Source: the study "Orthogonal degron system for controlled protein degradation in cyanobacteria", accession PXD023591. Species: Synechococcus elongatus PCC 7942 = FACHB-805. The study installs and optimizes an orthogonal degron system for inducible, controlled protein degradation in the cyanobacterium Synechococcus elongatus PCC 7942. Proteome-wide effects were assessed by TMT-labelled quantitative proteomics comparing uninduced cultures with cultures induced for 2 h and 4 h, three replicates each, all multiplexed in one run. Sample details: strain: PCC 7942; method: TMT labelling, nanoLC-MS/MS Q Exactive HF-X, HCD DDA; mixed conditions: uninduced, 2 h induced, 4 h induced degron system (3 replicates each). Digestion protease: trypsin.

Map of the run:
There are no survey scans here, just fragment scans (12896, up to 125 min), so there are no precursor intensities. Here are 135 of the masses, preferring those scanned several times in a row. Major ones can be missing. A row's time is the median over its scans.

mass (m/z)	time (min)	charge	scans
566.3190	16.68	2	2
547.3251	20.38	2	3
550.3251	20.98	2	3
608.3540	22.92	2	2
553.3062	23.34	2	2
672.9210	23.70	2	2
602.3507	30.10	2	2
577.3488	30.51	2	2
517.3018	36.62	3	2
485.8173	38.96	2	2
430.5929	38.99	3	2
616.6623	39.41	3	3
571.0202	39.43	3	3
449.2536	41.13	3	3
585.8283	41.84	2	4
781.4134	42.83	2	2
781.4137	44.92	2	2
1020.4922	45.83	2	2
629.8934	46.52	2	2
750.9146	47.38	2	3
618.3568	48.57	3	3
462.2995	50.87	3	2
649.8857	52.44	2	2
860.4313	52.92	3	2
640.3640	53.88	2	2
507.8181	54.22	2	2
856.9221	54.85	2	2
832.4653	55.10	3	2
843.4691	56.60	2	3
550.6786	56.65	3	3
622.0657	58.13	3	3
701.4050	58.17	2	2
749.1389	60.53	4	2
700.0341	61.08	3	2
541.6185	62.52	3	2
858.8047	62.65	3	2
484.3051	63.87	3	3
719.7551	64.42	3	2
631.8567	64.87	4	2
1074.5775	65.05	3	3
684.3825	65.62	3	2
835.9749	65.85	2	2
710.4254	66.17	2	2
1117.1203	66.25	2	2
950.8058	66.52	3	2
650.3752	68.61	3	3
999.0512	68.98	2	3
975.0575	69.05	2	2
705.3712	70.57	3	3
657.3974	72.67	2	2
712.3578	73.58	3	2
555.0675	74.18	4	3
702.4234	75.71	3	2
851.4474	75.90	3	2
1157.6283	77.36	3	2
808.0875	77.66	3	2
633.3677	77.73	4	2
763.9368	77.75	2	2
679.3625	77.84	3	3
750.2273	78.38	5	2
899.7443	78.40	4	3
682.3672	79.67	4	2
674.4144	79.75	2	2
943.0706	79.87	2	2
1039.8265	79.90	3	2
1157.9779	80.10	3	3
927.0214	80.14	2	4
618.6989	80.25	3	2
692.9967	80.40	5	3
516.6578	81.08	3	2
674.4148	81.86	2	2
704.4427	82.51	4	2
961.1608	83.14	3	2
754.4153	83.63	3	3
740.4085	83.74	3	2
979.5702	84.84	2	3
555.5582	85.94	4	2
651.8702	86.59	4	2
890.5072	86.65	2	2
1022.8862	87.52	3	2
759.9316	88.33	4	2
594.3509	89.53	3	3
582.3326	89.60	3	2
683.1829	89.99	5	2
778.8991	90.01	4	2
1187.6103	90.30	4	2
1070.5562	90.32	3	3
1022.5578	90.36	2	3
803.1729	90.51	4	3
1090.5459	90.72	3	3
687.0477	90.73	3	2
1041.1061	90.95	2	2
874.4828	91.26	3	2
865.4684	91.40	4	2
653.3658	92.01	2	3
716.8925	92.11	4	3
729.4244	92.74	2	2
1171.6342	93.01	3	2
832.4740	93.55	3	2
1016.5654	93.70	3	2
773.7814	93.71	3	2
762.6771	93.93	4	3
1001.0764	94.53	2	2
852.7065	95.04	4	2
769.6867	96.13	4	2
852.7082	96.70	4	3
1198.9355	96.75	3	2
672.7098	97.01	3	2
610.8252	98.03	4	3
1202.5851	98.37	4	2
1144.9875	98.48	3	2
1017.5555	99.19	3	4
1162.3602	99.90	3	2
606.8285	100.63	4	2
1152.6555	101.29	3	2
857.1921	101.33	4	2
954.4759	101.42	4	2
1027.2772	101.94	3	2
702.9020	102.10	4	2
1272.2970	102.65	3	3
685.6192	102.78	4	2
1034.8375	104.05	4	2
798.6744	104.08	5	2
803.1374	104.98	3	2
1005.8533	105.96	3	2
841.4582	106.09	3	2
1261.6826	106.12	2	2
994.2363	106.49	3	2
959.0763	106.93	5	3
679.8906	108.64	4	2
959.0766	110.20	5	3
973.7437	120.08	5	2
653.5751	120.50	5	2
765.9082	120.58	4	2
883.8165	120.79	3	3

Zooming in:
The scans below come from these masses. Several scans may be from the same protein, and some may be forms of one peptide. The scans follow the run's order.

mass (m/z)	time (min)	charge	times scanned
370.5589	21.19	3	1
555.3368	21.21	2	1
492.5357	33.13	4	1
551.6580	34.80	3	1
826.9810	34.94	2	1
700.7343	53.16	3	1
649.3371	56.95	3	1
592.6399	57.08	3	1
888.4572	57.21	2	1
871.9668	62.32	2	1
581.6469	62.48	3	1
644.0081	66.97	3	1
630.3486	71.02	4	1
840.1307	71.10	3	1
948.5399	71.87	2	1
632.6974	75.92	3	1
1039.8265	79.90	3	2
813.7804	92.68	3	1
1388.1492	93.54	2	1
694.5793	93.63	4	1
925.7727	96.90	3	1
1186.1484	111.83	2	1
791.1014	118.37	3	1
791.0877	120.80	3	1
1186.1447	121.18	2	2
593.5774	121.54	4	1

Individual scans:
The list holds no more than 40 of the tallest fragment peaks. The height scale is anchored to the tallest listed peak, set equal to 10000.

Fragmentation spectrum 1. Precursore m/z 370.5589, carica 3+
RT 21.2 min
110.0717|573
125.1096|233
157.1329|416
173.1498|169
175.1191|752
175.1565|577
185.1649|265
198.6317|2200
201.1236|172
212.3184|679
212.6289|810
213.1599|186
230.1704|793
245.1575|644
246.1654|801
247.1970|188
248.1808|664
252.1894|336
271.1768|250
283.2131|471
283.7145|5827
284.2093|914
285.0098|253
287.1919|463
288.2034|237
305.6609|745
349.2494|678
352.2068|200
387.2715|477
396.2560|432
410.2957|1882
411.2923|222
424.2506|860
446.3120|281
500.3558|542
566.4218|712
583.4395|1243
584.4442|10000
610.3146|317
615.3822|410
Interpretation: [TMT6plex]-GHADIVIR [99%]
From: Phosphoribulokinase (Synpcc7942_0977, Q31PL2)
Matched peaks:
| m/z | ion |
|---|---|
| 110.0717 | immonium H |
| 175.1191 | y1 |
| 212.6289 | b2++ |
| 230.1704 | tag ion |
| 271.1768 | y2-NH3 |
| 287.1919 | b1 |
| 288.2034 | y2 |
| 305.6609 | b4++ |
| 387.2715 | y3 |
| 396.2560 | a2 |
| 424.2506 | b2 |
| 500.3558 | y4 |
| 610.3146 | b4 |
| 615.3822 | y5 |

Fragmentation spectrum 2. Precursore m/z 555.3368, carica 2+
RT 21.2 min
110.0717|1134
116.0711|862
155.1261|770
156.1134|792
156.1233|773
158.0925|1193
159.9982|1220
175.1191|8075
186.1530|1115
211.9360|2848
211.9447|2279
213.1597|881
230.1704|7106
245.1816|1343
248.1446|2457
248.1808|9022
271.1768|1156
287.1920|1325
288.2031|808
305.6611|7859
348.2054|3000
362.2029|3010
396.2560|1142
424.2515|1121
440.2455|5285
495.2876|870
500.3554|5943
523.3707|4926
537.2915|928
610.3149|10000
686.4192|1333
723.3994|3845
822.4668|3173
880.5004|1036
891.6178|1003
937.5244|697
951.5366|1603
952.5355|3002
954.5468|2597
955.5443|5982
The same neutral mass as scan 1, at another charge and at about the same time. Shared peaks include that scan's b1, b2, b4, b4++, y1, y2 and y4.
Interpretation: [TMT6plex]-GHADIVIR [99%]
From: Phosphoribulokinase (Synpcc7942_0977, Q31PL2)
Matched peaks:
| m/z | ion |
|---|---|
| 110.0717 | immonium H |
| 158.0925 | y1-NH3 |
| 175.1191 | y1 |
| 213.1597 | IV internal |
| 230.1704 | tag ion |
| 271.1768 | y2-NH3 |
| 287.1920 | b1 |
| 288.2031 | y2 |
| 305.6611 | b4++ |
| 362.2029 | b5++ |
| 396.2560 | a2 |
| 424.2515 | b2 |
| 495.2876 | b3 |
| 500.3554 | y4 |
| 610.3149 | b4 |
| 686.4192 | y6 |
| 723.3994 | b5 |
| 822.4668 | b6 |

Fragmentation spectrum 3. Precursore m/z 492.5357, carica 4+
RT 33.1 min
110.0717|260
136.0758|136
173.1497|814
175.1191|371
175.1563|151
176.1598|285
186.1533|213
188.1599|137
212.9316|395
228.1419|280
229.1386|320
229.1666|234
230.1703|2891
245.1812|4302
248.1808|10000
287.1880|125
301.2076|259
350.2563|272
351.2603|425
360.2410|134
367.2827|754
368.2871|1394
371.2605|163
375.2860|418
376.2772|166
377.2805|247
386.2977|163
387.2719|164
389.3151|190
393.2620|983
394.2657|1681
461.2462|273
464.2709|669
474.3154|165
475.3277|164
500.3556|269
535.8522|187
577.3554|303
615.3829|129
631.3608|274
Against scan 1, the neutral mass is about 857.46 Da heavier. The peaks in common include that scan's y1, y3, y4 and y5.
Interpretation: [TMT6plex]-AYIEPQRGHADIVIR [90%]
From: Phosphoribulokinase (Synpcc7942_0977, Q31PL2)
Matched peaks:
| m/z | ion |
|---|---|
| 110.0717 | immonium H |
| 136.0758 | immonium Y |
| 175.1191 | y1 |
| 230.1703 | tag ion |
| 301.2076 | b1 |
| 387.2719 | y3 |
| 464.2709 | b2 |
| 500.3556 | y4 |
| 577.3554 | b3 |
| 615.3829 | y5 |
| 631.3608 | y11++ |

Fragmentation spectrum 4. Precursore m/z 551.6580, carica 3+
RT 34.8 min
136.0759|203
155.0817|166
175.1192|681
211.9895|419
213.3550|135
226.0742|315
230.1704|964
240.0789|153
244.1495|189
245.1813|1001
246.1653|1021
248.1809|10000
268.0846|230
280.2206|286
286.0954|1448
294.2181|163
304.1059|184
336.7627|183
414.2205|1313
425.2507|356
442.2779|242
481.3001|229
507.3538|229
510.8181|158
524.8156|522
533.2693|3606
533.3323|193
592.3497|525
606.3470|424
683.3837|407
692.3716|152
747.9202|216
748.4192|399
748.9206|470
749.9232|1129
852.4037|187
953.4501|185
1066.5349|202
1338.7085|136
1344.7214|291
Interpretation: [TMT6plex]-K[TMT6plex]LTC[Carbamidomethyl]SYPGIR [90%]
From: Phosphoribulokinase (Synpcc7942_0977, Q31PL2)
Matched peaks:
| m/z | ion |
|---|---|
| 136.0759 | immonium Y |
| 175.1192 | y1 |
| 230.1704 | tag ion |
| 294.2181 | b1++ |
| 425.2507 | y4-NH3 |
| 442.2779 | y4 |
| 481.3001 | b4++ |
| 524.8156 | b5++ |
| 606.3470 | b6++ |
| 683.3837 | b8++ |
| 692.3716 | y6 |
| 852.4037 | y7 |
| 953.4501 | y8 |
| 1066.5349 | y9 |

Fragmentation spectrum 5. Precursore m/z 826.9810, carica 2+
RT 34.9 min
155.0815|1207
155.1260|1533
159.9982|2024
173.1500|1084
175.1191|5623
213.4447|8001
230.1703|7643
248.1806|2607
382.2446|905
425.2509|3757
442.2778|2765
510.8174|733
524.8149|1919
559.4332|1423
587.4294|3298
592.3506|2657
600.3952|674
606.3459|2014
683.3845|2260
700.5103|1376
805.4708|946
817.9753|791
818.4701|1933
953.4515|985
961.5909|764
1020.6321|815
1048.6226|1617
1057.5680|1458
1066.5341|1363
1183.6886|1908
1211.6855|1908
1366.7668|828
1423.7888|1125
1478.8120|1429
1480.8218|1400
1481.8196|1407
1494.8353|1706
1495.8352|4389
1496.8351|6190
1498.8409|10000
The same neutral mass as scan 4, in a different charge state and at about the same time. The peaks in common include scan 4's b5++, b6++, b8++, y1, y4, y8 and y9.
Interpretation: [TMT6plex]-K[TMT6plex]LTC[Carbamidomethyl]SYPGIR [99%]
From: Phosphoribulokinase (Synpcc7942_0977, Q31PL2)
Matched peaks:
| m/z | ion |
|---|---|
| 175.1191 | y1 |
| 230.1703 | tag ion |
| 425.2509 | y4-NH3 |
| 442.2778 | y4 |
| 524.8149 | b5++ |
| 559.4332 | a1 |
| 587.4294 | b1 |
| 606.3459 | b6++ |
| 683.3845 | b8++ |
| 700.5103 | b2 |
| 817.9753 | precursor-H2O++ |
| 818.4701 | precursor-NH3++ |
| 953.4515 | y8 |
| 961.5909 | b4 |
| 1020.6321 | a5 |
| 1048.6226 | b5 |
| 1066.5341 | y9 |
| 1183.6886 | a6 |
| 1211.6855 | b6 |

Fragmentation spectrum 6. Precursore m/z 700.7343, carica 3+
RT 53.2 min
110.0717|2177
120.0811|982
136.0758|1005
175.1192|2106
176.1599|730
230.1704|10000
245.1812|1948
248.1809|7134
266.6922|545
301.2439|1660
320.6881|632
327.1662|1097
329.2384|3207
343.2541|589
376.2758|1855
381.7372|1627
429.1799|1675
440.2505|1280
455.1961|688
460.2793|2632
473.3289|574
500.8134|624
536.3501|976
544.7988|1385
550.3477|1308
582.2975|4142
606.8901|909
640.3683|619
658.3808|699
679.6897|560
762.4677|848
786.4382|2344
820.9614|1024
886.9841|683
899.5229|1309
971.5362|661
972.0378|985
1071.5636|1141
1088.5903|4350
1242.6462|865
Interpretation: [TMT6plex]-VMPTQLIPNDTERK[TMT6plex] [99%]
From: Phosphoribulokinase (Synpcc7942_0977, Q31PL2)
Matched peaks:
| m/z | ion |
|---|---|
| 230.1704 | tag ion |
| 266.6922 | y2++ |
| 301.2439 | a1 |
| 327.1662 | PTQ internal |
| 329.2384 | b1 |
| 376.2758 | y1 |
| 381.7372 | y4++ |
| 440.2505 | PTQL internal |
| 460.2793 | b2 |
| 544.7988 | y7++ |
| 640.3683 | b4-H2O |
| 658.3808 | b4 |
| 762.4677 | y4 |
| 786.4382 | b5 |
| 820.9614 | y12++ |
| 899.5229 | b6 |
| 1071.5636 | y7-NH3 |
| 1088.5903 | y7 |

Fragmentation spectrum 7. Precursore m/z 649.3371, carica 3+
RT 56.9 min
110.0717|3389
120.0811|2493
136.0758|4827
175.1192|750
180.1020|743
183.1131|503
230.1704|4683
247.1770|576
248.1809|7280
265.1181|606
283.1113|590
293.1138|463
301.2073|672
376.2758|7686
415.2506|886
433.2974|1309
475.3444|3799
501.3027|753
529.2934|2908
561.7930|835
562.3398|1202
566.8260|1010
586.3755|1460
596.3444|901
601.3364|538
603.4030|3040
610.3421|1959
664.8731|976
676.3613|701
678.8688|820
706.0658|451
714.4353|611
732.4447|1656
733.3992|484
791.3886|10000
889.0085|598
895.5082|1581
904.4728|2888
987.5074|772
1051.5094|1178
Interpretation: [TMT6plex]-ANNFDLM[Oxidation]YEQVK[TMT6plex] [99%]
From: Phosphoribulokinase (Synpcc7942_0977, Q31PL2)
Matched peaks:
| m/z | ion |
|---|---|
| 120.0811 | immonium F |
| 136.0758 | immonium Y |
| 230.1704 | tag ion |
| 265.1181 | YE-CO internal |
| 293.1138 | YE internal |
| 301.2073 | b1 |
| 376.2758 | y1 |
| 415.2506 | b2 |
| 475.3444 | y2 |
| 501.3027 | a3 |
| 529.2934 | b3 |
| 586.3755 | y3-NH3 |
| 603.4030 | y3 |
| 676.3613 | b4 |
| 714.4353 | y4-H2O |
| 732.4447 | y4 |
| 791.3886 | b5 |
| 895.5082 | y5 |
| 904.4728 | b6 |
| 987.5074 | b7-CH4SO |
| 1051.5094 | b7 |

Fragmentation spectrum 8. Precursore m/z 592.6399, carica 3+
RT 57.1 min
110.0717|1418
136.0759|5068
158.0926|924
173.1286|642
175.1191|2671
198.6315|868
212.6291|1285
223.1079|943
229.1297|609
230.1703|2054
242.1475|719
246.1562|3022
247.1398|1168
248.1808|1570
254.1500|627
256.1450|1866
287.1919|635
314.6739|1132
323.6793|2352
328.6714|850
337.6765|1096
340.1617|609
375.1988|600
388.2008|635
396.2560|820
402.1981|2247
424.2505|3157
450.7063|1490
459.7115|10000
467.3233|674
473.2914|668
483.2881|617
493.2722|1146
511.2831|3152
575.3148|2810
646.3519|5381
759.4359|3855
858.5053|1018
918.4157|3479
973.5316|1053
Interpretation: [TMT6plex]-GHSYEDVLASIEAR [99%]
From: Phosphoribulokinase (Synpcc7942_0977, Q31PL2)
Matched peaks:
| m/z | ion |
|---|---|
| 110.0717 | immonium H |
| 136.0759 | immonium Y |
| 158.0926 | y1-NH3 |
| 175.1191 | y1 |
| 212.6291 | b2++ |
| 229.1297 | y2-NH3 |
| 230.1703 | tag ion |
| 246.1562 | y2 |
| 247.1398 | b3-H2O++ |
| 256.1450 | b3++ |
| 287.1919 | b1 |
| 314.6739 | y6-H2O++ |
| 323.6793 | y6++ |
| 328.6714 | b4-H2O++ |
| 337.6765 | b4++ |
| 375.1988 | y3 |
| 396.2560 | a2 |
| 402.1981 | b5++ |
| 424.2505 | b2 |
| 450.7063 | b6-H2O++ |
| 459.7115 | b6++ |
| 483.2881 | a3 |
| 493.2722 | b3-H2O |
| 511.2831 | b3 |
| 575.3148 | y5 |
| 646.3519 | y6 |
| 759.4359 | y7 |
| 858.5053 | y8 |
| 918.4157 | b6 |
| 973.5316 | y9 |

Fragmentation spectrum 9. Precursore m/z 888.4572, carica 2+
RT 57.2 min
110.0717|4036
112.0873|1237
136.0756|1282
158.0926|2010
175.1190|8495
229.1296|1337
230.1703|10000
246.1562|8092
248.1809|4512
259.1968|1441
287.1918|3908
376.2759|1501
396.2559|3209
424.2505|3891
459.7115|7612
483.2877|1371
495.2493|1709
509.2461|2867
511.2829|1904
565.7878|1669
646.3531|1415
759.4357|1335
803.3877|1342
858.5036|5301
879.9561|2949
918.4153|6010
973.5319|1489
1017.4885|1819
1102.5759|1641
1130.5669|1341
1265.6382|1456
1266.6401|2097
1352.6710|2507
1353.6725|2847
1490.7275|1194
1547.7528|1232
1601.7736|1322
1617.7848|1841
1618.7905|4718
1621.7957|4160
Same neutral mass as scan 8, in a different charge state and at about the same time. Shared peaks include scan 8's b3, b6, y1, y2, y6, y7, y8 and y9.
Interpretation: [TMT6plex]-GHSYEDVLASIEAR [99%]
From: Phosphoribulokinase (Synpcc7942_0977, Q31PL2)
Matched peaks:
| m/z | ion |
|---|---|
| 110.0717 | immonium H |
| 112.0873 | immonium R-NH3 |
| 136.0756 | immonium Y |
| 158.0926 | y1-NH3 |
| 175.1190 | y1 |
| 229.1296 | y2-NH3 |
| 230.1703 | tag ion |
| 246.1562 | y2 |
| 259.1968 | a1 |
| 287.1918 | b1 |
| 396.2559 | a2 |
| 424.2505 | b2 |
| 483.2877 | a3 |
| 509.2461 | b7++ |
| 511.2829 | b3 |
| 565.7878 | b8++ |
| 646.3531 | y6 |
| 759.4357 | y7 |
| 803.3877 | b5 |
| 858.5036 | y8 |
| 918.4153 | b6 |
| 973.5319 | y9 |
| 1017.4885 | b7 |
| 1102.5759 | y10 |
| 1130.5669 | b8 |
| 1265.6382 | y11 |
| 1266.6401 | y11 13C |
| 1352.6710 | y12 |
| 1353.6725 | y12 13C |

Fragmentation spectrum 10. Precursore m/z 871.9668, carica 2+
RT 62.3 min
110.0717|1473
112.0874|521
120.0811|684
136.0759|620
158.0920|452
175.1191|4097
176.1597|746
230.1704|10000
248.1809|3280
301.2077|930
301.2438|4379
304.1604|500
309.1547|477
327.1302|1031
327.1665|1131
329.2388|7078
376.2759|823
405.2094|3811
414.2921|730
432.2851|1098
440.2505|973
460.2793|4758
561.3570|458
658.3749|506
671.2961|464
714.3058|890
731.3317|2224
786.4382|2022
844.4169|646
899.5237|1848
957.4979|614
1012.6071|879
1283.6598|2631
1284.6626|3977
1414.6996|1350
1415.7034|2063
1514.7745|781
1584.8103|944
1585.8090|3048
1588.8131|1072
Relative to scan 6, this peptide measures about 357.26 Da lighter. The peaks in common include that scan's b1, b2, b4, b5 and b6. Moved by the same mass: that scan's y4 to 405.2094 (y3 here), y7 to 731.3317 (y6 here).
Interpretation: [TMT6plex]-VMPTQLIPNDTER [99%]
From: Phosphoribulokinase (Synpcc7942_0977, Q31PL2)
Matched peaks:
| m/z | ion |
|---|---|
| 112.0874 | immonium R-NH3 |
| 158.0920 | y1-NH3 |
| 175.1191 | y1 |
| 230.1704 | tag ion |
| 301.2438 | a1 |
| 304.1604 | y2 |
| 309.1547 | PTQ-H2O internal |
| 327.1302 | PND internal |
| 327.1665 | PTQ internal |
| 329.2388 | b1 |
| 405.2094 | y3 |
| 432.2851 | a2 |
| 440.2505 | PTQL internal |
| 460.2793 | b2 |
| 658.3749 | b4 |
| 714.3058 | y6-NH3 |
| 731.3317 | y6 |
| 786.4382 | b5 |
| 844.4169 | y7 |
| 899.5237 | b6 |
| 957.4979 | y8 |
| 1012.6071 | b7 |
| 1283.6598 | y11 |
| 1284.6626 | y11 13C |
| 1414.6996 | y12 |
| 1415.7034 | y12 13C |

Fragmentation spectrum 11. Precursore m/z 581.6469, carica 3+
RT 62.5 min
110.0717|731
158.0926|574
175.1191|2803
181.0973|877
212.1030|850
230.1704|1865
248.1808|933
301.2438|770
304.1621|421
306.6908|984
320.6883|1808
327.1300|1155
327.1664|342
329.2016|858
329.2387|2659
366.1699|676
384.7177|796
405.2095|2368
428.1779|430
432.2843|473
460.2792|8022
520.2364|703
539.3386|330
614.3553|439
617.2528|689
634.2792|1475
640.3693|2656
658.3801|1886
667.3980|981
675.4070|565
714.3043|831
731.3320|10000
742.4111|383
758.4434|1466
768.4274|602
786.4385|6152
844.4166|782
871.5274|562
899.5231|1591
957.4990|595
Same neutral mass as scan 10, at another charge and at about the same time. Shared peaks include scan 10's b5, b6, y1, y2, y3, y6, y7 and y8.
Interpretation: [TMT6plex]-VMPTQLIPNDTER [99%]
From: Phosphoribulokinase (Synpcc7942_0977, Q31PL2)
Matched peaks:
| m/z | ion |
|---|---|
| 158.0926 | y1-NH3 |
| 175.1191 | y1 |
| 212.1030 | PN internal |
| 230.1704 | tag ion |
| 301.2438 | a1 |
| 304.1621 | y2 |
| 327.1300 | PND internal |
| 327.1664 | PTQ internal |
| 329.2387 | b1 |
| 366.1699 | y6++ |
| 405.2095 | y3 |
| 428.1779 | PNDT internal |
| 432.2843 | a2 |
| 460.2792 | b2 |
| 520.2364 | y4 |
| 617.2528 | y5-NH3 |
| 634.2792 | y5 |
| 640.3693 | b4-H2O |
| 658.3801 | b4 |
| 714.3043 | y6-NH3 |
| 731.3320 | y6 |
| 758.4434 | a5 |
| 768.4274 | b5-H2O |
| 786.4385 | b5 |
| 844.4166 | y7 |
| 871.5274 | a6 |
| 899.5231 | b6 |
| 957.4990 | y8 |

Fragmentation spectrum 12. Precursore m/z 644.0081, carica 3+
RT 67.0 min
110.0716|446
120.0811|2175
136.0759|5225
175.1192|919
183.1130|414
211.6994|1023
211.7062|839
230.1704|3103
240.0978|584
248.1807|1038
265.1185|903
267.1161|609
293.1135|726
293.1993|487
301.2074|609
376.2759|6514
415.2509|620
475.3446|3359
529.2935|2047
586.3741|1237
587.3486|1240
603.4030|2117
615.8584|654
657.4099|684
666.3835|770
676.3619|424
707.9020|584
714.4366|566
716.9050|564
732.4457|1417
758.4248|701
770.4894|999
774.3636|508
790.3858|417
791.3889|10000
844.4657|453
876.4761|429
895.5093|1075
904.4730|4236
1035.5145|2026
Compared with scan 7, this peptide measures about 15.99 Da lighter. The peaks in common include scan 7's b4, b5, b6, y1, y2, y3, y4 and y5. Shifted by that mass: scan 7's b7 to 1035.5145.
Interpretation: [TMT6plex]-ANNFDLMYEQVK[TMT6plex] [99%]
From: Phosphoribulokinase (Synpcc7942_0977, Q31PL2)
Matched peaks:
| m/z | ion |
|---|---|
| 120.0811 | immonium F |
| 136.0759 | immonium Y |
| 230.1704 | tag ion |
| 265.1185 | YE-CO internal |
| 293.1135 | YE internal |
| 301.2074 | b1 |
| 376.2759 | y1 |
| 415.2509 | b2 |
| 475.3446 | y2 |
| 529.2935 | b3 |
| 586.3741 | y3-NH3 |
| 603.4030 | y3 |
| 676.3619 | b4 |
| 714.4366 | y4-H2O |
| 732.4457 | y4 |
| 774.3636 | b5-NH3 |
| 791.3889 | b5 |
| 876.4761 | a6 |
| 895.5093 | y5 |
| 904.4730 | b6 |
| 1035.5145 | b7 |

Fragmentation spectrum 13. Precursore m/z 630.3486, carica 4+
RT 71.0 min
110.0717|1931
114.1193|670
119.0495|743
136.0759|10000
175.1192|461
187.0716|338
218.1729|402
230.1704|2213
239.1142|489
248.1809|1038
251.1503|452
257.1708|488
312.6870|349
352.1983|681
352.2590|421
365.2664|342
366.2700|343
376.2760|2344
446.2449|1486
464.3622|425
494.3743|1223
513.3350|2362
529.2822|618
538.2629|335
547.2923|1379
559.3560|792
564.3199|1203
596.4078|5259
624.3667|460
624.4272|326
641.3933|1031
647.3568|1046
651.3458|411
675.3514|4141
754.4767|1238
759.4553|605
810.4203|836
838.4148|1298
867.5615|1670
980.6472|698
Interpretation: [TMT6plex]-TDTQYYGELTHLLLQHK[TMT6plex] [99%]
From: Phosphoribulokinase (Synpcc7942_0977, Q31PL2)
Matched peaks:
| m/z | ion |
|---|---|
| 110.0717 | immonium H |
| 136.0759 | immonium Y |
| 187.0716 | GE internal |
| 230.1704 | tag ion |
| 239.1142 | TH internal |
| 251.1503 | HL internal |
| 257.1708 | y2++ |
| 312.6870 | y3-NH3++ |
| 352.1983 | LTH internal |
| 376.2760 | y1 |
| 446.2449 | b2 |
| 513.3350 | y2 |
| 529.2822 | b3-H2O |
| 547.2923 | b3 |
| 559.3560 | y7++ |
| 624.3667 | y3-NH3 |
| 641.3933 | y3 |
| 647.3568 | a4 |
| 675.3514 | b4 |
| 754.4767 | y4 |
| 759.4553 | y11++ |
| 810.4203 | a5 |
| 838.4148 | b5 |
| 867.5615 | y5 |
| 980.6472 | y6 |

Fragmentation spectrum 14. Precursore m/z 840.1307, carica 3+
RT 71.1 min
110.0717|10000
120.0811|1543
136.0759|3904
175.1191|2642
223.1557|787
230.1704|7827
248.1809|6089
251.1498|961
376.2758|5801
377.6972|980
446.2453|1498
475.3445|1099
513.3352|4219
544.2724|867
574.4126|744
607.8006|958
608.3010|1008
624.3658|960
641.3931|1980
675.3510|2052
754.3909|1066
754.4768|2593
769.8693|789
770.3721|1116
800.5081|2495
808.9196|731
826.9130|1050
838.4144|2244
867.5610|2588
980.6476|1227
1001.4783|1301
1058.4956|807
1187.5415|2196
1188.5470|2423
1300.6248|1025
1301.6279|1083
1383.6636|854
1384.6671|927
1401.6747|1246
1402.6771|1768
Same neutral mass as scan 13, in a different charge state and at about the same time. The peaks in common include scan 13's b4, b5, y1, y2, y3, y4, y5 and y6.
Interpretation: [TMT6plex]-TDTQYYGELTHLLLQHK[TMT6plex] [99%]
From: Phosphoribulokinase (Synpcc7942_0977, Q31PL2)
Matched peaks:
| m/z | ion |
|---|---|
| 110.0717 | immonium H |
| 136.0759 | immonium Y |
| 223.1557 | HL-CO internal |
| 230.1704 | tag ion |
| 251.1498 | HL internal |
| 376.2758 | y1 |
| 446.2453 | b2 |
| 513.3352 | y2 |
| 624.3658 | y3-NH3 |
| 641.3931 | y3 |
| 675.3510 | b4 |
| 754.4768 | y4 |
| 769.8693 | b11++ |
| 770.3721 | b11++ 13C |
| 838.4144 | b5 |
| 867.5610 | y5 |
| 980.6476 | y6 |
| 1001.4783 | b6 |
| 1058.4956 | b7 |
| 1187.5415 | b8 |
| 1188.5470 | b8 13C |
| 1300.6248 | b9 |
| 1301.6279 | b9 13C |
| 1383.6636 | b10-H2O |
| 1384.6671 | b10-H2O 13C |
| 1401.6747 | b10 |
| 1402.6771 | b10 13C |

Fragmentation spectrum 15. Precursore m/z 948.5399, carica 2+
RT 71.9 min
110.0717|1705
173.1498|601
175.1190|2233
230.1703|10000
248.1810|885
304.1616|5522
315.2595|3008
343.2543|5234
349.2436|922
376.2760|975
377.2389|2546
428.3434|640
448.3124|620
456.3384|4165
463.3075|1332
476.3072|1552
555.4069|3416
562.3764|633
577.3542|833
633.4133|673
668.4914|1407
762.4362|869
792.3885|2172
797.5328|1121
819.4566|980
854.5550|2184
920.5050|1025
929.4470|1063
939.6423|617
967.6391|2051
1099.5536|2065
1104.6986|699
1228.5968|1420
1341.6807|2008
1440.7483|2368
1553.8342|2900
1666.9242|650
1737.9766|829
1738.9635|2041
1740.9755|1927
Interpretation: [TMT6plex]-IIVIEGLHPLYDER [99%]
From: Phosphoribulokinase (Synpcc7942_0977, Q31PL2)
Matched peaks:
| m/z | ion |
|---|---|
| 110.0717 | immonium H |
| 175.1190 | y1 |
| 230.1703 | tag ion |
| 304.1616 | y2 |
| 315.2595 | a1 |
| 343.2543 | b1 |
| 428.3434 | a2 |
| 456.3384 | b2 |
| 555.4069 | b3 |
| 668.4914 | b4 |
| 792.3885 | y6 |
| 797.5328 | b5 |
| 854.5550 | b6 |
| 929.4470 | y7 |
| 939.6423 | a7 |
| 967.6391 | b7 |
| 1099.5536 | y9 |
| 1104.6986 | b8 |
| 1228.5968 | y10 |
| 1341.6807 | y11 |
| 1440.7483 | y12 |
| 1553.8342 | y13 |
Likely co-fragmented peptide: [TMT6plex]-FVTGQGEISLAVSK[TMT6plex]/2 at m/z 947.56, with y1 376.2760, y2 463.3075, b2 476.3072, y3 562.3764, b3 577.3542, y4 633.4133, b5 762.4362, b6 819.4566

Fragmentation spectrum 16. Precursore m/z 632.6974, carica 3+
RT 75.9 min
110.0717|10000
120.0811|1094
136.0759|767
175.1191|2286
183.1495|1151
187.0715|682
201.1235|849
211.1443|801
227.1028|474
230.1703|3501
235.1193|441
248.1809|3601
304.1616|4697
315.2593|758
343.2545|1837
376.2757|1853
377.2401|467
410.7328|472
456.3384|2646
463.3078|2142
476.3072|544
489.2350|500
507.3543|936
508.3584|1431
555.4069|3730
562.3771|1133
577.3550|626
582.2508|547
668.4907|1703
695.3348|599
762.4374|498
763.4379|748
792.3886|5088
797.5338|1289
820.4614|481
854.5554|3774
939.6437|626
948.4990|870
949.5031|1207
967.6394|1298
Same neutral mass as scan 15, at another charge, but 4 min later. Shared peaks include scan 15's b3, b4, b5, b6, b7, y1, y2 and y6.
Interpretation: [TMT6plex]-IIVIEGLHPLYDER [99%]
From: Phosphoribulokinase (Synpcc7942_0977, Q31PL2)
Matched peaks:
| m/z | ion |
|---|---|
| 110.0717 | immonium H |
| 136.0759 | immonium Y |
| 175.1191 | y1 |
| 183.1495 | PL-CO internal |
| 187.0715 | EG internal |
| 211.1443 | PL internal |
| 230.1703 | tag ion |
| 235.1193 | HP internal |
| 304.1616 | y2 |
| 315.2593 | a1 |
| 343.2545 | b1 |
| 456.3384 | b2 |
| 489.2350 | PLYD internal |
| 555.4069 | b3 |
| 582.2508 | y4 |
| 668.4907 | b4 |
| 695.3348 | y5 |
| 792.3886 | y6 |
| 797.5338 | b5 |
| 854.5554 | b6 |
| 939.6437 | a7 |
| 967.6394 | b7 |
Likely co-fragmented peptide: [TMT6plex]-FVTGQGEISLAVSK[TMT6plex]/3 at m/z 632.04, with y1 376.2757, y2 463.3078, b2 476.3072, y3 562.3771, b3 577.3550, b5 762.4374, b7 948.4990

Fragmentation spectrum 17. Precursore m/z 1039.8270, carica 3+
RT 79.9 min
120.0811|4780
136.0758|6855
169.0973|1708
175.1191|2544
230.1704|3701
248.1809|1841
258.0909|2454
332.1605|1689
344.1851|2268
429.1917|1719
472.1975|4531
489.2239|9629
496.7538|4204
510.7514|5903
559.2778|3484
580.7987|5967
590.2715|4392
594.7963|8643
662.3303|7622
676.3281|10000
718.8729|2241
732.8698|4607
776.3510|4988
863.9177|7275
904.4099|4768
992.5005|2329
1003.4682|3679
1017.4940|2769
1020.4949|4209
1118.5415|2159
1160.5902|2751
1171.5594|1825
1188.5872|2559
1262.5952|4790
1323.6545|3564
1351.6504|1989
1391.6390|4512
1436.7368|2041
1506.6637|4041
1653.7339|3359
Interpretation: [TMT6plex]-EGRDGFEPAYLFDEGSTIQWTPC[Carbamidomethyl]GR [99%]
From: Phosphoribulokinase (Synpcc7942_0977, Q31PL2)
Matched peaks:
| m/z | ion |
|---|---|
| 120.0811 | immonium F |
| 136.0758 | immonium Y |
| 169.0973 | PA internal |
| 175.1191 | y1 |
| 230.1704 | tag ion |
| 258.0909 | PC[Carbamidomethyl] internal |
| 332.1605 | PAY internal |
| 344.1851 | b4++ |
| 472.1975 | y4-NH3 |
| 489.2239 | y4 |
| 510.7514 | b7++ |
| 559.2778 | b8++ |
| 590.2715 | y5 |
| 594.7963 | b9++ |
| 676.3281 | b10++ |
| 732.8698 | b11++ |
| 776.3510 | y6 |
| 863.9177 | b13++ |
| 904.4099 | y7 |
| 992.5005 | a7 |
| 1003.4682 | b7-NH3 |
| 1017.4940 | y8 |
| 1020.4949 | b7 |
| 1118.5415 | y9 |
| 1160.5902 | a9 |
| 1171.5594 | b19++ |
| 1188.5872 | b9 |
| 1262.5952 | y11 |
| 1323.6545 | a10 |
| 1351.6504 | b10 |
| 1391.6390 | y12 |
| 1506.6637 | y13 |
| 1653.7339 | y14 |

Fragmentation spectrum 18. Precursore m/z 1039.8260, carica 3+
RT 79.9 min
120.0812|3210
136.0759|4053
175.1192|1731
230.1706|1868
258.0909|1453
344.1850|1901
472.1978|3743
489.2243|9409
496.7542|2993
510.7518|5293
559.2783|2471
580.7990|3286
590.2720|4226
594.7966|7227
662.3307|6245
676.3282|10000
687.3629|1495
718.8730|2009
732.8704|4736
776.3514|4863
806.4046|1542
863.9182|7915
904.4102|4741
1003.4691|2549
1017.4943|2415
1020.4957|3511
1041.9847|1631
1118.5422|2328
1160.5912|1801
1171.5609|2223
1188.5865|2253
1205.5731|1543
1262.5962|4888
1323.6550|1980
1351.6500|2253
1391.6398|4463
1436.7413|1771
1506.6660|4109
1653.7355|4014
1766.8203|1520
The same precursor as scan 17 and at about the same time. Shared peaks include scan 17's y6, y7, y8, y9, y11, y12, y13 and y14.
Interpretation: [TMT6plex]-EGRDGFEPAYLFDEGSTIQWTPC[Carbamidomethyl]GR [99%]
From: Phosphoribulokinase (Synpcc7942_0977, Q31PL2)
Matched peaks:
| m/z | ion |
|---|---|
| 120.0812 | immonium F |
| 136.0759 | immonium Y |
| 175.1192 | y1 |
| 230.1706 | tag ion |
| 258.0909 | PC[Carbamidomethyl] internal |
| 344.1850 | b4++ |
| 472.1978 | y4-NH3 |
| 489.2243 | y4 |
| 510.7518 | b7++ |
| 559.2783 | b8++ |
| 590.2720 | y5 |
| 594.7966 | b9++ |
| 676.3282 | b10++ |
| 687.3629 | b4 |
| 732.8704 | b11++ |
| 776.3514 | y6 |
| 806.4046 | b12++ |
| 863.9182 | b13++ |
| 904.4102 | y7 |
| 1003.4691 | b7-NH3 |
| 1017.4943 | y8 |
| 1020.4957 | b7 |
| 1041.9847 | b17-H2O++ |
| 1118.5422 | y9 |
| 1160.5912 | a9 |
| 1171.5609 | b19++ |
| 1188.5865 | b9 |
| 1205.5731 | y10 |
| 1262.5962 | y11 |
| 1323.6550 | a10 |
| 1351.6500 | b10 |
| 1391.6398 | y12 |
| 1506.6660 | y13 |
| 1653.7355 | y14 |
| 1766.8203 | y15 |

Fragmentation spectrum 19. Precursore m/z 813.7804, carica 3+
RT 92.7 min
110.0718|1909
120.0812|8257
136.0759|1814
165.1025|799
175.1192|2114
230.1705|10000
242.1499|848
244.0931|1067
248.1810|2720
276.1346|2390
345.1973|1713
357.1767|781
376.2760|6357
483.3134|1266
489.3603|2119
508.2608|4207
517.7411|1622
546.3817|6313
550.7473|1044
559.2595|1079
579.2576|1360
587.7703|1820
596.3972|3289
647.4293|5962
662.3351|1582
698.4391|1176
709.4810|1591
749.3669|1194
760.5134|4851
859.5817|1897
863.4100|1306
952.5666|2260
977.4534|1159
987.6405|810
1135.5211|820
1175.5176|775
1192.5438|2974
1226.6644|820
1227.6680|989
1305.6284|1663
Interpretation: [TMT6plex]-DYPGSNNGTGLFQVLTGLK[TMT6plex] [99%]
From: Phosphoribulokinase (Synpcc7942_0977, Q31PL2)
Matched peaks:
| m/z | ion |
|---|---|
| 120.0812 | immonium F |
| 136.0759 | immonium Y |
| 230.1705 | tag ion |
| 276.1346 | FQ internal |
| 345.1973 | b1 |
| 376.2760 | y1 |
| 489.3603 | y2 |
| 508.2608 | b2 |
| 546.3817 | y3 |
| 647.4293 | y4 |
| 662.3351 | b4 |
| 749.3669 | b5 |
| 760.5134 | y5 |
| 859.5817 | y6 |
| 863.4100 | b6 |
| 977.4534 | b7 |
| 987.6405 | y7 |
| 1135.5211 | b9 |
| 1175.5176 | b10-NH3 |
| 1192.5438 | b10 |
| 1305.6284 | b11 |

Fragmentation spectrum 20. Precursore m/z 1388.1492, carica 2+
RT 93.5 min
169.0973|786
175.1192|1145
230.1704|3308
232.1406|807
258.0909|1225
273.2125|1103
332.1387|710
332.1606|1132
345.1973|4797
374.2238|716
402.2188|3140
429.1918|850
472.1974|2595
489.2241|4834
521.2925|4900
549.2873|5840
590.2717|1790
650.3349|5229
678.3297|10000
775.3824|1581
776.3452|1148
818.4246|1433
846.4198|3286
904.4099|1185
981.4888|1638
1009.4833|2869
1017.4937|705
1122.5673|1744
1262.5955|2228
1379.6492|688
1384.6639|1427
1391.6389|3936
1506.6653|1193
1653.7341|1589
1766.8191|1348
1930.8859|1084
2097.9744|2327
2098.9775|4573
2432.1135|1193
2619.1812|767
Against scan 18, this peptide measures about 342.17 Da lighter. Recurring here: scan 18's y6, y7, y8, y11, y12, y13, y14 and y15. Shifted by that mass: that scan's b4 to 345.1973 (b1 here), b7 to 678.3297 (b4 here), b9 to 846.4198 (b6 here), b10 to 1009.4833 (b7 here).
Interpretation: [TMT6plex]-DGFEPAYLFDEGSTIQWTPC[Carbamidomethyl]GR [99%]
From: Phosphoribulokinase (Synpcc7942_0977, Q31PL2)
Matched peaks:
| m/z | ion |
|---|---|
| 169.0973 | PA internal |
| 175.1192 | y1 |
| 230.1704 | tag ion |
| 232.1406 | y2 |
| 258.0909 | PC[Carbamidomethyl] internal |
| 332.1606 | PAY internal |
| 345.1973 | b1 |
| 374.2238 | a2 |
| 402.2188 | b2 |
| 472.1974 | y4-NH3 |
| 489.2241 | y4 |
| 521.2925 | a3 |
| 549.2873 | b3 |
| 590.2717 | y5 |
| 650.3349 | a4 |
| 678.3297 | b4 |
| 775.3824 | b5 |
| 776.3452 | y6 |
| 818.4246 | a6 |
| 846.4198 | b6 |
| 904.4099 | y7 |
| 981.4888 | a7 |
| 1009.4833 | b7 |
| 1017.4937 | y8 |
| 1122.5673 | b8 |
| 1262.5955 | y11 |
| 1379.6492 | precursor-NH3++ |
| 1384.6639 | b10 |
| 1391.6389 | y12 |
| 1506.6653 | y13 |
| 1653.7341 | y14 |
| 1766.8191 | y15 |
| 2097.9744 | y18 |
| 2098.9775 | y18 13C |

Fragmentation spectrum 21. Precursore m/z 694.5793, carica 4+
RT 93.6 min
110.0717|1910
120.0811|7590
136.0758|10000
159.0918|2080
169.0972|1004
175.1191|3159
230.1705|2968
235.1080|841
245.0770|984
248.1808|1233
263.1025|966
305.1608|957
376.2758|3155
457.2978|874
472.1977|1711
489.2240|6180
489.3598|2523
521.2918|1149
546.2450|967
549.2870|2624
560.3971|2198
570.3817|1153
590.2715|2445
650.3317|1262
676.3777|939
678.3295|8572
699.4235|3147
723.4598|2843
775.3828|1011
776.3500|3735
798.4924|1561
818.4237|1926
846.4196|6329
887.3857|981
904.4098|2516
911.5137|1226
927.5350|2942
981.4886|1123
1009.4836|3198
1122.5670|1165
Same neutral mass as scan 20, at another charge and at about the same time. Recurring here: that scan's b6, b7, b8, y1, y4, y5, y6 and y7.
Interpretation: [TMT6plex]-DGFEPAYLFDEGSTIQWTPC[Carbamidomethyl]GR [99%]
From: Phosphoribulokinase (Synpcc7942_0977, Q31PL2)
Matched peaks:
| m/z | ion |
|---|---|
| 120.0811 | immonium F |
| 136.0758 | immonium Y |
| 159.0918 | immonium W |
| 169.0972 | PA internal |
| 175.1191 | y1 |
| 230.1705 | tag ion |
| 235.1080 | AY internal |
| 245.0770 | DE internal |
| 263.1025 | FD internal |
| 472.1977 | y4-NH3 |
| 489.2240 | y4 |
| 521.2918 | a3 |
| 549.2870 | b3 |
| 590.2715 | y5 |
| 650.3317 | a4 |
| 678.3295 | b4 |
| 775.3828 | b5 |
| 776.3500 | y6 |
| 818.4237 | a6 |
| 846.4196 | b6 |
| 887.3857 | y7-NH3 |
| 904.4098 | y7 |
| 981.4886 | a7 |
| 1009.4836 | b7 |
| 1122.5670 | b8 |

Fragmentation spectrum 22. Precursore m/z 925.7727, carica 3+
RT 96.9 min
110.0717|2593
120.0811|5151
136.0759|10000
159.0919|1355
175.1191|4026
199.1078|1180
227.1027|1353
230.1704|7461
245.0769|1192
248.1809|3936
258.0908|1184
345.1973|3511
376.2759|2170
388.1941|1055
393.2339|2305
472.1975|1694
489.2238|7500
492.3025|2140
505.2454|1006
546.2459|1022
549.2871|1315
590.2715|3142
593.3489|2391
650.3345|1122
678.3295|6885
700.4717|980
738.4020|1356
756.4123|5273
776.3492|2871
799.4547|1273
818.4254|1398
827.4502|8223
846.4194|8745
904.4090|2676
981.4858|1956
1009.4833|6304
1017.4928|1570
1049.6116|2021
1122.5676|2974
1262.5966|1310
The same neutral mass as scan 21, at another charge, but 3 min later. Recurring here: that scan's b6, b7, b8, y1, y4, y5, y6 and y7.
Interpretation: [TMT6plex]-DGFEPAYLFDEGSTIQWTPC[Carbamidomethyl]GR [99%]
From: Phosphoribulokinase (Synpcc7942_0977, Q31PL2)
Matched peaks:
| m/z | ion |
|---|---|
| 120.0811 | immonium F |
| 136.0759 | immonium Y |
| 159.0919 | immonium W |
| 175.1191 | y1 |
| 199.1078 | TP internal |
| 227.1027 | EP internal |
| 230.1704 | tag ion |
| 245.0769 | DE internal |
| 258.0908 | PC[Carbamidomethyl] internal |
| 345.1973 | b1 |
| 472.1975 | y4-NH3 |
| 489.2238 | y4 |
| 549.2871 | b3 |
| 590.2715 | y5 |
| 650.3345 | a4 |
| 678.3295 | b4 |
| 776.3492 | y6 |
| 818.4254 | a6 |
| 846.4194 | b6 |
| 904.4090 | y7 |
| 981.4858 | a7 |
| 1009.4833 | b7 |
| 1017.4928 | y8 |
| 1122.5676 | b8 |
| 1262.5966 | y11 |

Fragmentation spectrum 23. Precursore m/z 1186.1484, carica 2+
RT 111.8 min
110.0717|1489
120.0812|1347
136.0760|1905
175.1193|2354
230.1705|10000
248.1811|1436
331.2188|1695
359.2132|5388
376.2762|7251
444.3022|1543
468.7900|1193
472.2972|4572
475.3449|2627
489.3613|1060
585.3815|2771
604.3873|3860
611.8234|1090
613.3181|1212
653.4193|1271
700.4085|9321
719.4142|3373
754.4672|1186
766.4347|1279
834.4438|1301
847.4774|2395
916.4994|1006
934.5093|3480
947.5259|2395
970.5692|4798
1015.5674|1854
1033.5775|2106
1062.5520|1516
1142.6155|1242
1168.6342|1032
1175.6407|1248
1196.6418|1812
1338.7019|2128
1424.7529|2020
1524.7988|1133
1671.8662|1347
Interpretation: [TMT6plex]-ELLDFSVYLDIDDEVK[TMT6plex] [90%]
From: Phosphoribulokinase (Synpcc7942_0977, Q31PL2)
Matched peaks:
| m/z | ion |
|---|---|
| 120.0812 | immonium F |
| 136.0760 | immonium Y |
| 230.1705 | tag ion |
| 331.2188 | a1 |
| 359.2132 | b1 |
| 376.2762 | y1 |
| 444.3022 | a2 |
| 472.2972 | b2 |
| 475.3449 | y2 |
| 585.3815 | b3 |
| 604.3873 | y3 |
| 700.4085 | b4 |
| 719.4142 | y4 |
| 834.4438 | y5 |
| 847.4774 | b5 |
| 916.4994 | b6-H2O |
| 934.5093 | b6 |
| 947.5259 | y6 |
| 1015.5674 | b7-H2O |
| 1033.5775 | b7 |
| 1062.5520 | y7 |
| 1175.6407 | y8 |
| 1196.6418 | b8 |
| 1338.7019 | y9 |
| 1424.7529 | b10 |
| 1524.7988 | y11 |
| 1671.8662 | y12 |

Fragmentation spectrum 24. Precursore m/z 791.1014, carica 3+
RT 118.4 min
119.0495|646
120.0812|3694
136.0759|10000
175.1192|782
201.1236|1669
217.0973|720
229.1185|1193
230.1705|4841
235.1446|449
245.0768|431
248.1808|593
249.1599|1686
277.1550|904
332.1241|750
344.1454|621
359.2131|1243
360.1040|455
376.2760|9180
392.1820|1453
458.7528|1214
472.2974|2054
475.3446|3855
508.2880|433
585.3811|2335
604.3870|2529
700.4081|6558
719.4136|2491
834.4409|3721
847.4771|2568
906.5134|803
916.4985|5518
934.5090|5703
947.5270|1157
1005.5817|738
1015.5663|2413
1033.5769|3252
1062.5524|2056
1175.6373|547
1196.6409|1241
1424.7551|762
The same neutral mass as scan 23, in a different charge state, but 7 min later. The peaks in common include scan 23's y1, y2, y3, y4, y5, y6, y7 and y8.
Interpretation: [TMT6plex]-ELLDFSVYLDIDDEVK[TMT6plex] [90%]
From: Phosphoribulokinase (Synpcc7942_0977, Q31PL2)
Matched peaks:
| m/z | ion |
|---|---|
| 120.0812 | immonium F |
| 136.0759 | immonium Y |
| 201.1236 | LD-CO internal |
| 229.1185 | LD internal |
| 230.1705 | tag ion |
| 245.0768 | DE internal |
| 249.1599 | YL-CO internal |
| 277.1550 | YL internal |
| 344.1454 | DID internal |
| 359.2131 | b1 |
| 360.1040 | DDE internal |
| 376.2760 | y1 |
| 392.1820 | YLD internal |
| 472.2974 | b2 |
| 475.3446 | y2 |
| 585.3811 | b3 |
| 604.3870 | y3 |
| 700.4081 | b4 |
| 719.4136 | y4 |
| 834.4409 | y5 |
| 847.4771 | b5 |
| 906.5134 | a6 |
| 916.4985 | b6-H2O |
| 934.5090 | b6 |
| 947.5270 | y6 |
| 1005.5817 | a7 |
| 1015.5663 | b7-H2O |
| 1033.5769 | b7 |
| 1062.5524 | y7 |
| 1175.6373 | y8 |
| 1196.6409 | b8 |
| 1424.7551 | b10 |

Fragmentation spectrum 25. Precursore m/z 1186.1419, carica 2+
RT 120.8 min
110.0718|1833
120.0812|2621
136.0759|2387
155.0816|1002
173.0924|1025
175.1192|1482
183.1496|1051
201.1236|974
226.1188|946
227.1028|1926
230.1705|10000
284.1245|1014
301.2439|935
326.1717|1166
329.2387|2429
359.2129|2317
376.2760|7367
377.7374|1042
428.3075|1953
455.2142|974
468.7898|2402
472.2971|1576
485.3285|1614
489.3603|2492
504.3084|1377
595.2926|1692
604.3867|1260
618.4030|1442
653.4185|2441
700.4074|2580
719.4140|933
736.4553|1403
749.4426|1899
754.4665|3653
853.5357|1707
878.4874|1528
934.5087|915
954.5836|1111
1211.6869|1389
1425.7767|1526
Same precursor as scan 23, but 9 min later. The peaks in common include that scan's b1, b2, b4, b6, y1, y3 and y4.
Interpretation: [TMT6plex]-ELLDFSVYLDIDDEVK[TMT6plex] [90%]
From: Phosphoribulokinase (Synpcc7942_0977, Q31PL2)
Matched peaks:
| m/z | ion |
|---|---|
| 120.0812 | immonium F |
| 136.0759 | immonium Y |
| 230.1705 | tag ion |
| 359.2129 | b1 |
| 376.2760 | y1 |
| 472.2971 | b2 |
| 604.3867 | y3 |
| 700.4074 | b4 |
| 719.4140 | y4 |
| 934.5087 | b6 |

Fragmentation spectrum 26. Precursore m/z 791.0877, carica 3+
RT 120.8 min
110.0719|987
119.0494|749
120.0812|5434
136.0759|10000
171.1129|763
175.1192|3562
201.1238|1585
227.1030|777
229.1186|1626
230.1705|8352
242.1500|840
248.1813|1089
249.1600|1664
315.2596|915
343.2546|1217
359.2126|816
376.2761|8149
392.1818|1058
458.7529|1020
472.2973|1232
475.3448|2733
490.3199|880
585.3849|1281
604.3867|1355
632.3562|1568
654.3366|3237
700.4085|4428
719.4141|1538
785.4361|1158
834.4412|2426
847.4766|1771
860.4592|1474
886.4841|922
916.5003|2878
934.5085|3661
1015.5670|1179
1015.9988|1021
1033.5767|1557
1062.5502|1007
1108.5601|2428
Same neutral mass as scan 25, at another charge and at about the same time. The peaks in common include scan 25's b1, b2, b4, b6, y1, y3 and y4.
Interpretation: [TMT6plex]-ELLDFSVYLDIDDEVK[TMT6plex] [90%]
From: Phosphoribulokinase (Synpcc7942_0977, Q31PL2)
Matched peaks:
| m/z | ion |
|---|---|
| 120.0812 | immonium F |
| 136.0759 | immonium Y |
| 201.1238 | LD-CO internal |
| 229.1186 | LD internal |
| 230.1705 | tag ion |
| 359.2126 | b1 |
| 376.2761 | y1 |
| 392.1818 | YLD internal |
| 472.2973 | b2 |
| 475.3448 | y2 |
| 585.3849 | b3 |
| 604.3867 | y3 |
| 700.4085 | b4 |
| 719.4141 | y4 |
| 834.4412 | y5 |
| 847.4766 | b5 |
| 916.5003 | b6-H2O |
| 934.5085 | b6 |
| 1015.5670 | b7-H2O |
| 1033.5767 | b7 |
| 1062.5502 | y7 |

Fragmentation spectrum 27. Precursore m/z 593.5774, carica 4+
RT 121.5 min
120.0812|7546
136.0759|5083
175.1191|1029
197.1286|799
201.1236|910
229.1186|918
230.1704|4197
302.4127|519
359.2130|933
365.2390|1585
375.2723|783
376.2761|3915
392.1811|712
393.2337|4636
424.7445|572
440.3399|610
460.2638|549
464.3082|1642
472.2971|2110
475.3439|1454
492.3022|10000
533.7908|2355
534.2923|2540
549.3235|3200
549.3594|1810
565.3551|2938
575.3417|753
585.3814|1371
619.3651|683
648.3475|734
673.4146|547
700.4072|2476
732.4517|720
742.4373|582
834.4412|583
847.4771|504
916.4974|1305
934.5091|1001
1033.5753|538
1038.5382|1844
The same neutral mass as scan 23, at another charge, but 10 min later. The peaks in common include scan 23's b3, b4, b5, b6, b7, y1, y2 and y5.
Interpretation: [TMT6plex]-ELLDFSVYLDIDDEVK[TMT6plex] [99%]
From: Phosphoribulokinase (Synpcc7942_0977, Q31PL2)
Matched peaks:
| m/z | ion |
|---|---|
| 120.0812 | immonium F |
| 136.0759 | immonium Y |
| 230.1704 | tag ion |
| 359.2130 | b1 |
| 376.2761 | y1 |
| 392.1811 | YLD internal |
| 472.2971 | b2 |
| 475.3439 | y2 |
| 585.3814 | b3 |
| 700.4072 | b4 |
| 834.4412 | y5 |
| 847.4771 | b5 |
| 916.4974 | b6-H2O |
| 934.5091 | b6 |
| 1033.5753 | b7 |

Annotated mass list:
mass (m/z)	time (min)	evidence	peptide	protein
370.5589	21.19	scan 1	[TMT6plex]-GHADIVIR	Phosphoribulokinase (Q31PL2)
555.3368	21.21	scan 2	[TMT6plex]-GHADIVIR	Phosphoribulokinase (Q31PL2)
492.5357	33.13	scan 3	[TMT6plex]-AYIEPQRGHADIVIR	Phosphoribulokinase (Q31PL2)
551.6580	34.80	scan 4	[TMT6plex]-K[TMT6plex]LTC[Carbamidomethyl]SYPGIR	Phosphoribulokinase (Q31PL2)
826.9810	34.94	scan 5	[TMT6plex]-K[TMT6plex]LTC[Carbamidomethyl]SYPGIR	Phosphoribulokinase (Q31PL2)
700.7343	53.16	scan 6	[TMT6plex]-VMPTQLIPNDTERK[TMT6plex]	Phosphoribulokinase (Q31PL2)
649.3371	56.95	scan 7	[TMT6plex]-ANNFDLM[Oxidation]YEQVK[TMT6plex]	Phosphoribulokinase (Q31PL2)
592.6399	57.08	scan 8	[TMT6plex]-GHSYEDVLASIEAR	Phosphoribulokinase (Q31PL2)
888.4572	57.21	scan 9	[TMT6plex]-GHSYEDVLASIEAR	Phosphoribulokinase (Q31PL2)
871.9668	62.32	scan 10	[TMT6plex]-VMPTQLIPNDTER	Phosphoribulokinase (Q31PL2)
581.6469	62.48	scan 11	[TMT6plex]-VMPTQLIPNDTER	Phosphoribulokinase (Q31PL2)
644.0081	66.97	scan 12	[TMT6plex]-ANNFDLMYEQVK[TMT6plex]	Phosphoribulokinase (Q31PL2)
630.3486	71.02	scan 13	[TMT6plex]-TDTQYYGELTHLLLQHK[TMT6plex]	Phosphoribulokinase (Q31PL2)
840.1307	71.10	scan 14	[TMT6plex]-TDTQYYGELTHLLLQHK[TMT6plex]	Phosphoribulokinase (Q31PL2)
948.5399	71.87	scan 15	[TMT6plex]-IIVIEGLHPLYDER	Phosphoribulokinase (Q31PL2)
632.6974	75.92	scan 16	[TMT6plex]-IIVIEGLHPLYDER	Phosphoribulokinase (Q31PL2)
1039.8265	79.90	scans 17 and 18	[TMT6plex]-EGRDGFEPAYLFDEGSTIQWTPC[Carbamidomethyl]GR	Phosphoribulokinase (Q31PL2)
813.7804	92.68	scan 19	[TMT6plex]-DYPGSNNGTGLFQVLTGLK[TMT6plex]	Phosphoribulokinase (Q31PL2)
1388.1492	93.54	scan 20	[TMT6plex]-DGFEPAYLFDEGSTIQWTPC[Carbamidomethyl]GR	Phosphoribulokinase (Q31PL2)
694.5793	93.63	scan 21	[TMT6plex]-DGFEPAYLFDEGSTIQWTPC[Carbamidomethyl]GR	Phosphoribulokinase (Q31PL2)
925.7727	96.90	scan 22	[TMT6plex]-DGFEPAYLFDEGSTIQWTPC[Carbamidomethyl]GR	Phosphoribulokinase (Q31PL2)
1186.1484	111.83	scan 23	[TMT6plex]-ELLDFSVYLDIDDEVK[TMT6plex]	Phosphoribulokinase (Q31PL2)
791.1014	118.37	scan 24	[TMT6plex]-ELLDFSVYLDIDDEVK[TMT6plex]	Phosphoribulokinase (Q31PL2)
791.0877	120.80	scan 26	[TMT6plex]-ELLDFSVYLDIDDEVK[TMT6plex]	Phosphoribulokinase (Q31PL2)
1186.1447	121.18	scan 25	[TMT6plex]-ELLDFSVYLDIDDEVK[TMT6plex]	Phosphoribulokinase (Q31PL2)
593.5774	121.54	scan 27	[TMT6plex]-ELLDFSVYLDIDDEVK[TMT6plex]	Phosphoribulokinase (Q31PL2)

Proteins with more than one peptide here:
- Scans 1, 2, 3, 4, 5, 6, 7, 8, 9, 10, 11, 12, 13, 14, 15, 16, 17, 18, 19, 20, 21, 22, 23, 24, 25, 26 and 27: 13 peptides of Phosphoribulokinase (Synpcc7942_0977, Q31PL2). These scans cover residues 64-75, 106-119, 122-137, 150-163, 169-197, 207-241 and 279-314 of its 333 residues.